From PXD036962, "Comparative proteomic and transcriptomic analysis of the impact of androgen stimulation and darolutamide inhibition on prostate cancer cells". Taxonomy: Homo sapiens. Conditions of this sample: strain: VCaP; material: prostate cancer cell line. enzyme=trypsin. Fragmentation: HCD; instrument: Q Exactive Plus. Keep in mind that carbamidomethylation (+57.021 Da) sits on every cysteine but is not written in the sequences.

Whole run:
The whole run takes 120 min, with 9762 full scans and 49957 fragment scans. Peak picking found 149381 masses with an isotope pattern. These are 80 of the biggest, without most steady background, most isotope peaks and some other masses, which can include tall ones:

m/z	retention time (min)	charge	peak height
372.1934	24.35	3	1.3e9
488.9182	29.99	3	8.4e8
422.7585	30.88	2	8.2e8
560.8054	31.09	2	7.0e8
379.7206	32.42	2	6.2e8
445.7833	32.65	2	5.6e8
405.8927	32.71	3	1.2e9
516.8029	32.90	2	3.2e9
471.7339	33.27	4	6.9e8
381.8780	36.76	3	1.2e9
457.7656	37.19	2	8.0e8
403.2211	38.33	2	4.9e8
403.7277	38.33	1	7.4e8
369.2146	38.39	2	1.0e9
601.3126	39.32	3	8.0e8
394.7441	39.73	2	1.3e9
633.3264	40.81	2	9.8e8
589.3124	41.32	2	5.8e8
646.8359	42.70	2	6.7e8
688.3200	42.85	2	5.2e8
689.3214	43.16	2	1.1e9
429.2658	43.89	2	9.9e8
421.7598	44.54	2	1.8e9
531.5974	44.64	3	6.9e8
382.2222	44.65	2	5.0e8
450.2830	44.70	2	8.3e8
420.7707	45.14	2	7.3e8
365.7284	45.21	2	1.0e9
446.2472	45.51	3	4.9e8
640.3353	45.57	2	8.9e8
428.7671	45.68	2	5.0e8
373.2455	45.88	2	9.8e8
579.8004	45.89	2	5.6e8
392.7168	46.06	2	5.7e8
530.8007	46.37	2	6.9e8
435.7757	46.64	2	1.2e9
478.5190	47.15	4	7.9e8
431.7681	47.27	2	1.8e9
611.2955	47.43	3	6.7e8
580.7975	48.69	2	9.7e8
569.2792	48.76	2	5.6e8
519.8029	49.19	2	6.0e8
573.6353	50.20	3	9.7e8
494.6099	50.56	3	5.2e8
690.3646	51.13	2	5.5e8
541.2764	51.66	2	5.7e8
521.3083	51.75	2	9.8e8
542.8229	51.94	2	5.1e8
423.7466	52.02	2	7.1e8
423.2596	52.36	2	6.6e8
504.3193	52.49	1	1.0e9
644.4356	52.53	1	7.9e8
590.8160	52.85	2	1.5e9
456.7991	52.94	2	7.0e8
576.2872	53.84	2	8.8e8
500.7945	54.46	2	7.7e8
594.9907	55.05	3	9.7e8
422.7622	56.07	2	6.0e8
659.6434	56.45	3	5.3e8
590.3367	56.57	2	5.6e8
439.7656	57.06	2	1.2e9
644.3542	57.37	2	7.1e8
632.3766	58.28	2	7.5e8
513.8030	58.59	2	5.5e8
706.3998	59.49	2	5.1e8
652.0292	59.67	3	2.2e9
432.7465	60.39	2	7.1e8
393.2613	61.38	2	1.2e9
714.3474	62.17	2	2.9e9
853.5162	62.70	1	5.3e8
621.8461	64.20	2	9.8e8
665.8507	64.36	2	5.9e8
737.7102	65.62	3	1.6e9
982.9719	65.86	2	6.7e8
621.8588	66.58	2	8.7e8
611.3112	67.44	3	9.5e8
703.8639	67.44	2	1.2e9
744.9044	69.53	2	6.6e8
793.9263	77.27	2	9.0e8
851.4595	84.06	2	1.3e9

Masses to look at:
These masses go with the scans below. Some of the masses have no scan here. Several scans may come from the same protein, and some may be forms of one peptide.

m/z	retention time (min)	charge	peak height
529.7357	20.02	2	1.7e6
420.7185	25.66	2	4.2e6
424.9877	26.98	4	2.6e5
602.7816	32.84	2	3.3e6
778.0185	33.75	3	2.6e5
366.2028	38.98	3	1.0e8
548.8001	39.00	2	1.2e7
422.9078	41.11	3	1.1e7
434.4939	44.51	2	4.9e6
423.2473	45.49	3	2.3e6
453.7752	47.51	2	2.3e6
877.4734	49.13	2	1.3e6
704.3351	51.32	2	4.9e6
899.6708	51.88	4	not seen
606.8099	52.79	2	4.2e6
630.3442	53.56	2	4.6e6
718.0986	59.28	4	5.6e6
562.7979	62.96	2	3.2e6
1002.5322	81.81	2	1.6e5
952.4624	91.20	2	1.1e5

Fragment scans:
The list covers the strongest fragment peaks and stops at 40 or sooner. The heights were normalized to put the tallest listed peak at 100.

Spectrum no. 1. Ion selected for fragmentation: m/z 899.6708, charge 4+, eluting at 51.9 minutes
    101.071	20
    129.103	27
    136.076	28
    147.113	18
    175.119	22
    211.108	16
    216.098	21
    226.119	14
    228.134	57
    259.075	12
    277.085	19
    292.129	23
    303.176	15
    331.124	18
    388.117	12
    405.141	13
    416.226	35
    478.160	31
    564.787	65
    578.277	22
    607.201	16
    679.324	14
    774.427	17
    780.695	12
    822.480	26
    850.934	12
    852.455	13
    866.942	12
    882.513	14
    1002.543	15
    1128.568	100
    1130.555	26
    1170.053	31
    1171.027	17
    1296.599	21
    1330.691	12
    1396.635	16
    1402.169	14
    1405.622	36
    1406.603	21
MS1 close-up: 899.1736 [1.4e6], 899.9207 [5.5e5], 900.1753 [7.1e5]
Assigned peaks:
| m/z | ion |
|---|---|
| 101.071 | imm. Q |
| 129.103 | y(1)-H2O |
| 147.113 | y(1) |
| 331.124 | b(3) |
| 405.141 | internal QM[Oxidation]E |
| 478.160 | b(4) |
| 564.787 | y(12) 2+ |
| 607.201 | b(5) |
| 1128.568 | y(12) |
| 1402.169 | y(29) 2+ |
ID: SDQM[Oxidation]EPSPLASSLSDTN[Deamidated]KDSTGSLPGSGSTHGTSLK selected as M+2
Confidence: 35%
Competing matches: SDQM[Oxidation]EPSPLASSLSDTNKDSTGSLPGSGSTHGTSLK selected as M+3 (25%)
Deamidation and a 13C precursor both add about 1 Da.
From: Nuclear receptor coactivator 2 (NCOA2, Q15596), if the peptide is right

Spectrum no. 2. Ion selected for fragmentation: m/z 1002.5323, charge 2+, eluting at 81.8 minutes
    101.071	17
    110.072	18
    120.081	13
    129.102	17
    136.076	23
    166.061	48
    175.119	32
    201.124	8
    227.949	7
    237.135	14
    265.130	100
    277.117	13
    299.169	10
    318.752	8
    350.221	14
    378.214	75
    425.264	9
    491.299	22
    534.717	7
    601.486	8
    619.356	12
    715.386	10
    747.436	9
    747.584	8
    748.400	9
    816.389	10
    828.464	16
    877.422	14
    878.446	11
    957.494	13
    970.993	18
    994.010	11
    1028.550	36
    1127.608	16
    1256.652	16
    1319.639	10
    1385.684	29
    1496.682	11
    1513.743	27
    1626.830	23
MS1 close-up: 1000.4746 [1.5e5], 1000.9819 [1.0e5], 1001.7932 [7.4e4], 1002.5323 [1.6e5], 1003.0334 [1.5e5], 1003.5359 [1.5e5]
Assigned peaks:
| m/z | ion |
|---|---|
| 101.071 | imm. Q |
| 110.072 | imm. H |
| 166.061 | b(1) |
| 175.119 | y(1) |
| 237.135 | a(2) |
| 265.130 | b(2) |
| 299.169 | internal LQG |
| 350.221 | a(3) |
| 378.214 | b(3) |
| 491.299 | b(4) |
| 619.356 | b(5) |
| 715.386 | y(6) |
| 748.400 | b(6) |
| 828.464 | y(7) |
| 957.494 | y(8) |
| 994.010 | parent-NH3 2+ |
| 1028.550 | y(9) |
| 1127.608 | y(10) |
| 1256.652 | y(11) |
| 1385.684 | y(12) |
| 1513.743 | y(13) |
| 1626.830 | y(14) |
ID: [Formyl]-HVLLQEEVAELQGQVQR
Confidence: 90%
From: Protein GOLM2 (GOLM2, Q6P4E1)

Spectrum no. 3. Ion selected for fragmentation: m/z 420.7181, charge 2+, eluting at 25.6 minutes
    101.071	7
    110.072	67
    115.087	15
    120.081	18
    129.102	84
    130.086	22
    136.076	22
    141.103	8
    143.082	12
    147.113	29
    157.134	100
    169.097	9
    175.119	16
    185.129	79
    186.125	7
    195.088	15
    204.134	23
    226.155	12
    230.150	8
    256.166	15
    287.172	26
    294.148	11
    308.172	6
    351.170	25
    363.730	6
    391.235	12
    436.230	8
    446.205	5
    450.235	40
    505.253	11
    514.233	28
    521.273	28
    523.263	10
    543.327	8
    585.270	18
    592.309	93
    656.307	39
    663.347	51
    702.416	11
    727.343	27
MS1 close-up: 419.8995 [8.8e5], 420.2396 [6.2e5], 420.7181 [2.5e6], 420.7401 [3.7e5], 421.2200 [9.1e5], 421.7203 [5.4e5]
Assigned peaks:
| m/z | ion |
|---|---|
| 115.087 | internal AA-CO |
| 129.102 | y(1)-H2O |
| 130.086 | y(1)-NH3 |
| 136.076 | imm. Y |
| 143.082 | internal AA |
| 147.113 | y(1) |
| 157.134 | a(2) |
| 185.129 | b(2) |
| 230.150 | y(2)-CH4SO |
| 256.166 | b(3) |
| 287.172 | y(3)-CH4SO |
| 294.148 | y(2) |
| 351.170 | y(3) |
| 450.235 | y(4)-CH4SO |
| 514.233 | y(4) |
| 521.273 | y(5)-CH4SO |
| 585.270 | y(5) |
| 592.309 | y(6)-CH4SO |
| 656.307 | y(6) |
| 663.347 | y(7)-CH4SO |
| 727.343 | y(7) |
ID: LAAAYGM[Oxidation]K
Confidence: 99%
From: Ras-related protein Rab-39B (RAB39B, Q96DA2)
Looks chimeric with: HGLQSLGK [z=2] - b(2) 195.088, y(2) 204.134, b(3) 308.172, b(4) 436.230, b(5) 523.263, y(7) 702.416

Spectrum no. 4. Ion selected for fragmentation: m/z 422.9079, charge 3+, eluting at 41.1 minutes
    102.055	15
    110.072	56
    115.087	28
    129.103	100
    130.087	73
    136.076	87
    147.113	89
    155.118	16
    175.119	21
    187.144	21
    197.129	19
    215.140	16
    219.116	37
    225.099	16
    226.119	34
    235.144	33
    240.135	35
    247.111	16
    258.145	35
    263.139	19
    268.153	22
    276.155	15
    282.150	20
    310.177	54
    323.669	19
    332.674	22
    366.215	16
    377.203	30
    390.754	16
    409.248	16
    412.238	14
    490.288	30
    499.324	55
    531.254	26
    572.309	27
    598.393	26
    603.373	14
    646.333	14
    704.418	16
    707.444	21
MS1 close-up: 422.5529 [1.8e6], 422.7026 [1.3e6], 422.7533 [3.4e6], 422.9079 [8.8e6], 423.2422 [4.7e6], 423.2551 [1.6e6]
Assigned peaks:
| m/z | ion |
|---|---|
| 102.055 | imm. E |
| 110.072 | imm. H |
| 129.103 | y(1)-H2O |
| 130.087 | y(1)-NH3 |
| 147.113 | y(1) |
| 226.119 | b(2) |
| 258.145 | y(2)-H2O |
| 276.155 | y(2) |
| 282.150 | b(5) 2+ |
| 310.177 | y(8) 3+ |
| 323.669 | b(6)-H2O 2+ |
| 332.674 | b(6) 2+ |
| 377.203 | y(3) |
| 412.238 | y(7)-H2O 2+ |
| 490.288 | y(4) |
| 603.373 | y(5) |
| 646.333 | b(6)-H2O |
| 704.418 | y(6) |
ID: PQLSHTILTEK
Confidence: 99%
From: Nonsense-mediated mRNA decay factor SMG9 (SMG9, Q9H0W8)

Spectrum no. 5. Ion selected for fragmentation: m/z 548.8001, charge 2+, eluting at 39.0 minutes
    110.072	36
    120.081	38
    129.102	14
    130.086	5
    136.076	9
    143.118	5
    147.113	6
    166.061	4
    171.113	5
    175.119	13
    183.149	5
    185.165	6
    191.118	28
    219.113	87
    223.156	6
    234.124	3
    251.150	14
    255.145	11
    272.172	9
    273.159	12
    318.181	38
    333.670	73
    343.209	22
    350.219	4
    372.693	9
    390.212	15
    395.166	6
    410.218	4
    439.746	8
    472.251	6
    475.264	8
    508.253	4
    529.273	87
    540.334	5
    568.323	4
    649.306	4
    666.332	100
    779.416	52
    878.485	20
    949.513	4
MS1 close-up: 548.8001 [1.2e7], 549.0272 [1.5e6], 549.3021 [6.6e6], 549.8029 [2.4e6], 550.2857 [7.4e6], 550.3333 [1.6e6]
Assigned peaks:
| m/z | ion |
|---|---|
| 110.072 | imm. H |
| 120.081 | imm. F |
| 143.118 | internal AV-CO |
| 171.113 | internal AV |
| 175.119 | y(1) |
| 191.118 | a(2) |
| 219.113 | b(2) |
| 223.156 | internal LH-CO |
| 251.150 | internal LH |
| 255.145 | y(2)-NH3 |
| 272.172 | y(2) |
| 318.181 | b(3) |
| 333.670 | y(6) 2+ |
| 343.209 | y(3) |
| 350.219 | internal VLH |
| 390.212 | y(7) 2+ |
| 395.166 | internal HGEA |
| 439.746 | y(8) 2+ |
| 472.251 | y(4) |
| 475.264 | y(9) 2+ |
| 529.273 | y(5) |
| 568.323 | b(5) |
| 649.306 | y(6)-NH3 |
| 666.332 | y(6) |
| 779.416 | y(7) |
| 878.485 | y(8) |
| 949.513 | y(9) |
ID: FAVLHGEAPR
Confidence: 99%
From: Eukaryotic translation initiation factor 3 subunit B (EIF3B, P55884)

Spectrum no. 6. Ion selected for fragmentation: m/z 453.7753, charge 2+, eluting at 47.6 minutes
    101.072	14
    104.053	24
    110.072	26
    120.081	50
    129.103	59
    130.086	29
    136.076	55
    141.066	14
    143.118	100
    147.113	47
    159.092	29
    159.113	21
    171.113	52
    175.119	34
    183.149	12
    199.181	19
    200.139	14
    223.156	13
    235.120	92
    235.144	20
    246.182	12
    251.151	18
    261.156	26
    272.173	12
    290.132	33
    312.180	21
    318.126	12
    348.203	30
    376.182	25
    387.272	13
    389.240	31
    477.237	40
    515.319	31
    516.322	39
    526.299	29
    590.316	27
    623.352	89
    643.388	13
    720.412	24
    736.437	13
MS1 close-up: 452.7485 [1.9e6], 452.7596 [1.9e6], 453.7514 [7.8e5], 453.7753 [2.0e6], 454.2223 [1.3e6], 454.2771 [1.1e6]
Assigned peaks:
| m/z | ion |
|---|---|
| 110.072 | imm. H |
| 129.103 | y(1)-H2O |
| 130.086 | y(1)-NH3 |
| 143.118 | a(2) |
| 147.113 | y(1) |
| 171.113 | b(2) |
| 312.180 | y(5) 2+ |
| 348.203 | internal LPH |
| 389.240 | y(3) |
| 526.299 | y(4) |
| 623.352 | y(5) |
| 736.437 | y(6) |
ID: GLLPHIEK
Confidence: 98%
From: Trafficking protein particle complex subunit 8 (TRAPPC8, Q9Y2L5)

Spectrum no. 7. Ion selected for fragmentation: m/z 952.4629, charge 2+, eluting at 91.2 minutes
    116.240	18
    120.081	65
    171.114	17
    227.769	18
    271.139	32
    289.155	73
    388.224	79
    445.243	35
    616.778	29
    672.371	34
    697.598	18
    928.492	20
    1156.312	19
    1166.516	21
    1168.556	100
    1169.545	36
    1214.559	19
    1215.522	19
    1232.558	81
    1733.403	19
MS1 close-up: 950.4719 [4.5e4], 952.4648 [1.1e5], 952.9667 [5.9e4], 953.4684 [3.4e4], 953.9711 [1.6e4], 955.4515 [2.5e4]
Assigned peaks:
| m/z | ion |
|---|---|
| 120.081 | imm. F |
| 271.139 | internal VGN |
| 289.155 | b(2) |
| 388.224 | b(3) |
| 445.243 | b(4) |
| 616.778 | y(10) 2+ |
| 672.371 | b(6) |
| 1168.556 | y(10)-CH4SO |
| 1215.522 | y(10)-NH3 |
| 1232.558 | y(10) |
ID: [Formyl]-LFVGNLPPDITEEEM[Oxidation]R
Confidence: 40%
From: Non-POU domain-containing octamer-binding protein (NONO, Q15233), if the peptide is right

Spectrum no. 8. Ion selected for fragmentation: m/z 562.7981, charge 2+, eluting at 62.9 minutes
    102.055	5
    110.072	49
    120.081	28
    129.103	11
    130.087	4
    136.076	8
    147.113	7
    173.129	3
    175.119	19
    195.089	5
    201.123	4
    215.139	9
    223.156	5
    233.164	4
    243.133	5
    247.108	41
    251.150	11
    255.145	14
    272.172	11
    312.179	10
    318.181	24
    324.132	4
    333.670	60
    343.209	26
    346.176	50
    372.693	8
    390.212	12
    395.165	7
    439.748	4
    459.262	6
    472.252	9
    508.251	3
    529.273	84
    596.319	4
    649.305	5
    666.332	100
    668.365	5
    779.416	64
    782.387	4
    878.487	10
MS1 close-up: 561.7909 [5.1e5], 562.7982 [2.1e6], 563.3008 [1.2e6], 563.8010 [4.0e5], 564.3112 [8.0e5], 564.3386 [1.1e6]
Against scan 5, this peptide measures about 28.00 Da heavier. Recurring here: that scan's y(4), y(5), y(6), y(6) 2+, y(7), y(7) 2+, y(8) and y(8) 2+. Moved by the same mass: that scan's b(2) to 247.108, b(3) to 346.176, b(5) to 596.319.
Assigned peaks:
| m/z | ion |
|---|---|
| 102.055 | imm. E |
| 110.072 | imm. H |
| 120.081 | imm. F |
| 175.119 | y(1) |
| 195.089 | internal HG |
| 223.156 | internal LH-CO |
| 247.108 | b(2) |
| 251.150 | internal LH |
| 255.145 | y(2)-NH3 |
| 272.172 | y(2) |
| 318.181 | a(3) |
| 324.132 | internal HGE |
| 333.670 | y(6) 2+ |
| 343.209 | y(3) |
| 346.176 | b(3) |
| 390.212 | y(7) 2+ |
| 395.165 | internal HGEA |
| 439.748 | y(8) 2+ |
| 459.262 | b(4) |
| 472.252 | y(4) |
| 529.273 | y(5) |
| 596.319 | b(5) |
| 649.305 | y(6)-NH3 |
| 666.332 | y(6) |
| 779.416 | y(7) |
| 782.387 | b(7) |
| 878.487 | y(8) |
ID: [Formyl]-FAVLHGEAPR
Confidence: 90%
From: Eukaryotic translation initiation factor 3 subunit B (EIF3B, P55884)

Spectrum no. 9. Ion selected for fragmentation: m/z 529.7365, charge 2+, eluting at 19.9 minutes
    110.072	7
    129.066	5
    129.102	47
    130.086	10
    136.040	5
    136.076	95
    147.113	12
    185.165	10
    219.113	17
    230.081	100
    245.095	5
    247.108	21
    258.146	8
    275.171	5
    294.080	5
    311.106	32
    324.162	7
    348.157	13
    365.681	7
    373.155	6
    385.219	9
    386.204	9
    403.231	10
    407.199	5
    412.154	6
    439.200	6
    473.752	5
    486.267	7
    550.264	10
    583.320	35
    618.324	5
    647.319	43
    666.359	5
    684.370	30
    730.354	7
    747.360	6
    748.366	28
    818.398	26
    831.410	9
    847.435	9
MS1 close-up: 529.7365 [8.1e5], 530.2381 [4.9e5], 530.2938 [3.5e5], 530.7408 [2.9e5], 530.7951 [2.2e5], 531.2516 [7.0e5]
Assigned peaks:
| m/z | ion |
|---|---|
| 129.102 | y(1)-H2O |
| 130.086 | y(1)-NH3 |
| 136.076 | imm. Y |
| 147.113 | y(1) |
| 245.095 | internal PM[Oxidation] |
| 247.108 | b(2)-CH4SO |
| 258.146 | y(2)-NH3 |
| 275.171 | y(2) |
| 311.106 | b(2) |
| 324.162 | y(5) 2+ |
| 348.157 | b(3)-CH4SO |
| 365.681 | y(6)-H2O 2+ |
| 373.155 | internal PM[Oxidation]Q |
| 385.219 | y(3)-H2O |
| 386.204 | y(3)-NH3 |
| 403.231 | y(3) |
| 412.154 | b(3) |
| 439.200 | y(7)-H2O 2+ |
| 486.267 | y(4)-CH4SO |
| 550.264 | y(4) |
| 583.320 | y(5)-CH4SO |
| 647.319 | y(5) |
| 684.370 | y(6)-CH4SO |
| 730.354 | y(6)-H2O |
| 748.366 | y(6) |
ID: YM[Oxidation]TPM[Oxidation]QQK
Confidence: 99%
From: Protein polybromo-1 (PBRM1, Q86U86)

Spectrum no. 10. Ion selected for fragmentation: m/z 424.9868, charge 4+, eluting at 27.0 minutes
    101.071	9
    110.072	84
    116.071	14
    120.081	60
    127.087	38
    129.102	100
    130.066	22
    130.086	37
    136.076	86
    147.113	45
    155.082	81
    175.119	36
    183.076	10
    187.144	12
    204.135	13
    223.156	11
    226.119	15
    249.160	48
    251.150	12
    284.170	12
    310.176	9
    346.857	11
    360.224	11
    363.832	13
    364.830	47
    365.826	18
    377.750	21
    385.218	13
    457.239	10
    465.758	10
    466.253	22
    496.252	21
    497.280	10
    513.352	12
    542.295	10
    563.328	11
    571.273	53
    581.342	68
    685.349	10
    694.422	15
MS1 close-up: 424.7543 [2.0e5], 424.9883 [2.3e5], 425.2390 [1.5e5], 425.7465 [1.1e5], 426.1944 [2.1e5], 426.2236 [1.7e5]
Assigned peaks:
| m/z | ion |
|---|---|
| 101.071 | imm. Q |
| 110.072 | imm. H |
| 129.102 | y(1)-H2O |
| 130.086 | y(1)-NH3 |
| 147.113 | y(1) |
| 183.076 | b(2)-NH3 |
| 204.135 | y(2) |
| 360.224 | y(4) |
| 497.280 | y(5) |
| 542.295 | y(10) 2+ |
ID: AQSTLIHHQAIHGVGK
Confidence: 90%
From: Zinc finger protein 888 (ZNF888, P0CJ79)

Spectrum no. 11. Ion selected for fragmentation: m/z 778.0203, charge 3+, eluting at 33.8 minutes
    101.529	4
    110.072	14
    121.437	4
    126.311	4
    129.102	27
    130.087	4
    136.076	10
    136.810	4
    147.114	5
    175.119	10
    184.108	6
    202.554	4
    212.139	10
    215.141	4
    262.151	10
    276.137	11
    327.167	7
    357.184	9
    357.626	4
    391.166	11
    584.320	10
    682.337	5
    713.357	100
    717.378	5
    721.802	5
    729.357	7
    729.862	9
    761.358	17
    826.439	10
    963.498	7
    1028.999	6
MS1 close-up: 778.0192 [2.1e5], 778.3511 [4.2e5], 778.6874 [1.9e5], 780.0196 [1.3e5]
Assigned peaks:
| m/z | ion |
|---|---|
| 110.072 | imm. H |
| 175.119 | y(1) |
| 212.139 | b(2)-CH4SO |
| 262.151 | y(2) |
| 276.137 | b(2) |
| 327.167 | b(3)-CH4SO |
| 357.184 | y(6) 2+ |
| 391.166 | b(3) |
| 713.357 | y(6) |
| 729.357 | y(13)-CH4SO 2+ |
| 729.862 | y(13)-CH4SO 2+ isotope |
| 761.358 | y(13) 2+ |
| 826.439 | y(7) |
| 963.498 | y(8) |
ID: M[Oxidation]KDFGSEPQM[Oxidation]ADHLPPQESR
Confidence: 90%
From: YLP motif-containing protein 1 (YLPM1, P49750)

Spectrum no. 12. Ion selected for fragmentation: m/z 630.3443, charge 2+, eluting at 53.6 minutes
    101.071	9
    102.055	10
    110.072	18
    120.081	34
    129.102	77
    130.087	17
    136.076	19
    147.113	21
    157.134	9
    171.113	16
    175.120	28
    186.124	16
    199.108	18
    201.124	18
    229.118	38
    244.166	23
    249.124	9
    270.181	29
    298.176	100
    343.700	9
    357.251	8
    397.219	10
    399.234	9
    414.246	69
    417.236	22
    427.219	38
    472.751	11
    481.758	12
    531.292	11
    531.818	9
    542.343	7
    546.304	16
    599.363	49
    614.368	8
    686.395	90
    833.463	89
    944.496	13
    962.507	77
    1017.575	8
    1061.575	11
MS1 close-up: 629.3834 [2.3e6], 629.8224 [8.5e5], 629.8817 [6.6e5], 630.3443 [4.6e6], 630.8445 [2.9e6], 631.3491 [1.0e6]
Assigned peaks:
| m/z | ion |
|---|---|
| 102.055 | imm. E |
| 120.081 | imm. F |
| 171.113 | a(2) |
| 175.120 | y(1) |
| 186.124 | internal GK |
| 199.108 | b(2) |
| 201.124 | internal VE-CO |
| 229.118 | internal VE |
| 270.181 | a(3) |
| 298.176 | b(3) |
| 343.700 | y(7) 2+ |
| 397.219 | y(4)-NH3 |
| 414.246 | y(4) |
| 417.236 | y(8) 2+ |
| 427.219 | b(4) |
| 472.751 | y(9)-H2O 2+ |
| 481.758 | y(9) 2+ |
| 531.292 | y(10) 2+ |
| 542.343 | y(5) |
| 599.363 | y(6) |
| 686.395 | y(7) |
| 833.463 | y(8) |
| 944.496 | y(9)-H2O |
| 962.507 | y(9) |
| 1061.575 | y(10) |
ID: [Formyl]-GIVEFSGKPAAR
Confidence: 90%
From: Non-POU domain-containing octamer-binding protein (NONO, Q15233)

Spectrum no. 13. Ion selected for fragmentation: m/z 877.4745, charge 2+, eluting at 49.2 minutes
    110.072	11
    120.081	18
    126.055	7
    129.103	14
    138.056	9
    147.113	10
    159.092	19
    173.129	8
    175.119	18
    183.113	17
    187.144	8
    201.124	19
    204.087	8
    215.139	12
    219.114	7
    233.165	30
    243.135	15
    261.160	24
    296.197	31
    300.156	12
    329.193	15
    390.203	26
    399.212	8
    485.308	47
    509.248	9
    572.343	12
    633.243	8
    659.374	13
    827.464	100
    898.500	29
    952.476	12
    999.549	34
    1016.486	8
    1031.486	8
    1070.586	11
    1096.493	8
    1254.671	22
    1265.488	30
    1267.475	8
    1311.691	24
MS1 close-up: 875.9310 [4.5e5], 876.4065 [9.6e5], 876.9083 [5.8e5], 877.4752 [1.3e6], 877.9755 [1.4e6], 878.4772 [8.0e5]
Assigned peaks:
| m/z | ion |
|---|---|
| 129.103 | y(1)-H2O |
| 147.113 | y(1) |
| 173.129 | a(2) |
| 183.113 | b(2)-H2O |
| 187.144 | internal TL-CO |
| 201.124 | b(2) |
| 215.139 | internal TL |
| 243.135 | internal LE |
| 296.197 | b(3)-H2O |
| 300.156 | internal LEG |
| 485.308 | y(5) |
| 572.343 | y(6) |
| 659.374 | y(7) |
| 827.464 | y(9) |
| 898.500 | y(10) |
| 999.549 | y(11) |
| 1070.586 | y(12) |
| 1254.671 | y(14) |
| 1311.691 | y(15) |
ID: VTLEGPSATAPASSPGLAK
Confidence: 99%
From: Coiled-coil and C2 domain-containing protein 1A (CC2D1A, Q6P1N0)

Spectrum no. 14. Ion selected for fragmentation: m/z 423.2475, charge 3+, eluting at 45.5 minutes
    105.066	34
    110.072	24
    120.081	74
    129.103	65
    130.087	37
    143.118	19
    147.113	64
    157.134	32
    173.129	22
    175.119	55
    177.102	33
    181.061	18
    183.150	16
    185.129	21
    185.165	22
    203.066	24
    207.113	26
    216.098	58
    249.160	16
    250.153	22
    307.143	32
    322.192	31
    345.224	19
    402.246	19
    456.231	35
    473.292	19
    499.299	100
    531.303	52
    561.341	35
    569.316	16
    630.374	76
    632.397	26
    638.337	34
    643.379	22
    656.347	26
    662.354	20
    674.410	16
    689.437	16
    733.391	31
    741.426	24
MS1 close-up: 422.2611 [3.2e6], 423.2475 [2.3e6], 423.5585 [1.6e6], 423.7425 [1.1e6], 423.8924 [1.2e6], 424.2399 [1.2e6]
Assigned peaks:
| m/z | ion |
|---|---|
| 175.119 | y(1) |
| 250.153 | y(4) 2+ |
| 402.246 | y(3) |
| 456.231 | b(4) |
| 499.299 | y(4) |
| 569.316 | b(5) |
| 638.337 | b(6)-H2O |
| 656.347 | b(6) |
ID: RQGNLSLPLNR
Confidence: 99%
From: NAD kinase 2, mitochondrial (NADK2, Q4G0N4)

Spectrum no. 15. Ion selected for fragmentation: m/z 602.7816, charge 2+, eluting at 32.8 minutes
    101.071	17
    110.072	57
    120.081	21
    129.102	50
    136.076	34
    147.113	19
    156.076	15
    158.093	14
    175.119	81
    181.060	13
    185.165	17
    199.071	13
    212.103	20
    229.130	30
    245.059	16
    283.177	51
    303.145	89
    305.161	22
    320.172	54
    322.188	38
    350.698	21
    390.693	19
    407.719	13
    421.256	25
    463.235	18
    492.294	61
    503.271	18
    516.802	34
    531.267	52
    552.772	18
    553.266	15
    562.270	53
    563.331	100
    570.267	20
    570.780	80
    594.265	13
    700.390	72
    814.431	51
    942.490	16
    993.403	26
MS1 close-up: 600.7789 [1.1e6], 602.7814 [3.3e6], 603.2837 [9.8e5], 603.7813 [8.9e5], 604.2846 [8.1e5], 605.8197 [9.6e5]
Assigned peaks:
| m/z | ion |
|---|---|
| 101.071 | imm. Q |
| 110.072 | imm. H |
| 120.081 | imm. F |
| 158.093 | y(1)-NH3 |
| 175.119 | y(1) |
| 199.071 | b(2)-CH4SO |
| 245.059 | b(2)-H2O |
| 305.161 | y(2)-NH3 |
| 322.188 | y(2) |
| 350.698 | y(6) 2+ |
| 407.719 | y(7) 2+ |
| 421.256 | y(3) |
| 463.235 | y(8)-NH3 2+ |
| 492.294 | y(4) |
| 563.331 | y(5) |
| 570.780 | parent-CH4SO 2+ |
| 594.265 | parent-NH3 2+ |
| 700.390 | y(6) |
| 814.431 | y(7) |
| 942.490 | y(8) |
ID: [Formyl]-SM[Oxidation]QNHAAVFR
Confidence: 90%
From: Succinate dehydrogenase [ubiquinone] flavoprotein subunit, mitochondrial (SDHA, P31040)

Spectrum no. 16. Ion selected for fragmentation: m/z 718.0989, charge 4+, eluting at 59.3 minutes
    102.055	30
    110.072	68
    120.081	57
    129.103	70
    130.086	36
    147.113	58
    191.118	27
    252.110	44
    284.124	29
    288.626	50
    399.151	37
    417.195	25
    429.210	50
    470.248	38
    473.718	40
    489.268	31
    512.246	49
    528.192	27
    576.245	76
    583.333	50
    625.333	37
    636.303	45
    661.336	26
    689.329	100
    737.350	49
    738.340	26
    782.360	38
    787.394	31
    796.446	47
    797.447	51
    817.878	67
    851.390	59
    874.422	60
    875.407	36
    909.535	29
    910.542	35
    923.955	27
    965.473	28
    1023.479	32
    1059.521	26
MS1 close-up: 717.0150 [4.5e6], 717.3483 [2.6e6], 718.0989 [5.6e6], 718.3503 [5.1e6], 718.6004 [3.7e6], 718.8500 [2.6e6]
Assigned peaks:
| m/z | ion |
|---|---|
| 102.055 | imm. E |
| 110.072 | imm. H |
| 129.103 | y(1)-H2O |
| 130.086 | y(1)-NH3 |
| 147.113 | y(1) |
| 284.124 | b(3)-NH3 |
| 288.626 | b(5) 2+ |
| 399.151 | internal PGED |
| 417.195 | y(7)-H2O 2+ |
| 429.210 | b(4) |
| 489.268 | y(4) |
| 512.246 | y(9) 2+ |
| 528.192 | internal PGEDE |
| 576.245 | b(5) |
| 625.333 | b(6)-CH4SO |
| 636.303 | y(5) |
| 661.336 | a(6) |
| 689.329 | b(6) |
| 737.350 | y(6) |
| 782.360 | b(14) 2+ |
| 787.394 | y(7)-CH4SO |
| 817.878 | b(15) 2+ |
| 851.390 | y(7) |
| 874.422 | b(16) 2+ |
| 875.407 | b(24) 3+ |
| 923.955 | b(17) 2+ |
| 965.473 | b(18)-H2O 2+ |
| 1023.479 | y(9) |
ID: KDGQM[Oxidation]LPGEDEPLHALVTANTM[Oxidation]ENVK
Confidence: 99%
From: Splicing factor 1 (SF1, Q15637)

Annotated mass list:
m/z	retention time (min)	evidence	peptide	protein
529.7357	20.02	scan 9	YM[Oxidation]TPM[Oxidation]QQK	PBRM1
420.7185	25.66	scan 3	LAAAYGM[Oxidation]K	RAB39B
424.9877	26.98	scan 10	AQSTLIHHQAIHGVGK	ZNF888
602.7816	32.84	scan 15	[Formyl]-SM[Oxidation]QNHAAVFR	SDHA
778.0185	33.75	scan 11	M[Oxidation]KDFGSEPQM[Oxidation]ADHLPPQESR	YLPM1
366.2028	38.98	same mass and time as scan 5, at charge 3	FAVLHGEAPR	EIF3B
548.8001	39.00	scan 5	FAVLHGEAPR	EIF3B
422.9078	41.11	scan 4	PQLSHTILTEK	SMG9
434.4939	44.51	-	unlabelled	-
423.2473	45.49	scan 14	RQGNLSLPLNR	NADK2
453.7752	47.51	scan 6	GLLPHIEK	TRAPPC8
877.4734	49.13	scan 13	VTLEGPSATAPASSPGLAK	CC2D1A
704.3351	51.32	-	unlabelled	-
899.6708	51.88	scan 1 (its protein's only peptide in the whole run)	SDQM[Oxidation]EPSPLASSLSDTN[Deamidated]KDSTGSLPGSGSTHGTSLK selected as M+2 (only a guess)	NCOA2, if the peptide is right (rests on one peptide)
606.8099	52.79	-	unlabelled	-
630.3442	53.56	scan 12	[Formyl]-GIVEFSGKPAAR	NONO
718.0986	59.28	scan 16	KDGQM[Oxidation]LPGEDEPLHALVTANTM[Oxidation]ENVK	SF1
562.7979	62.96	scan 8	[Formyl]-FAVLHGEAPR	EIF3B
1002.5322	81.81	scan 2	[Formyl]-HVLLQEEVAELQGQVQR	GOLM2
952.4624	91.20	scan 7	[Formyl]-LFVGNLPPDITEEEM[Oxidation]R (only a guess)	NONO, if the peptide is right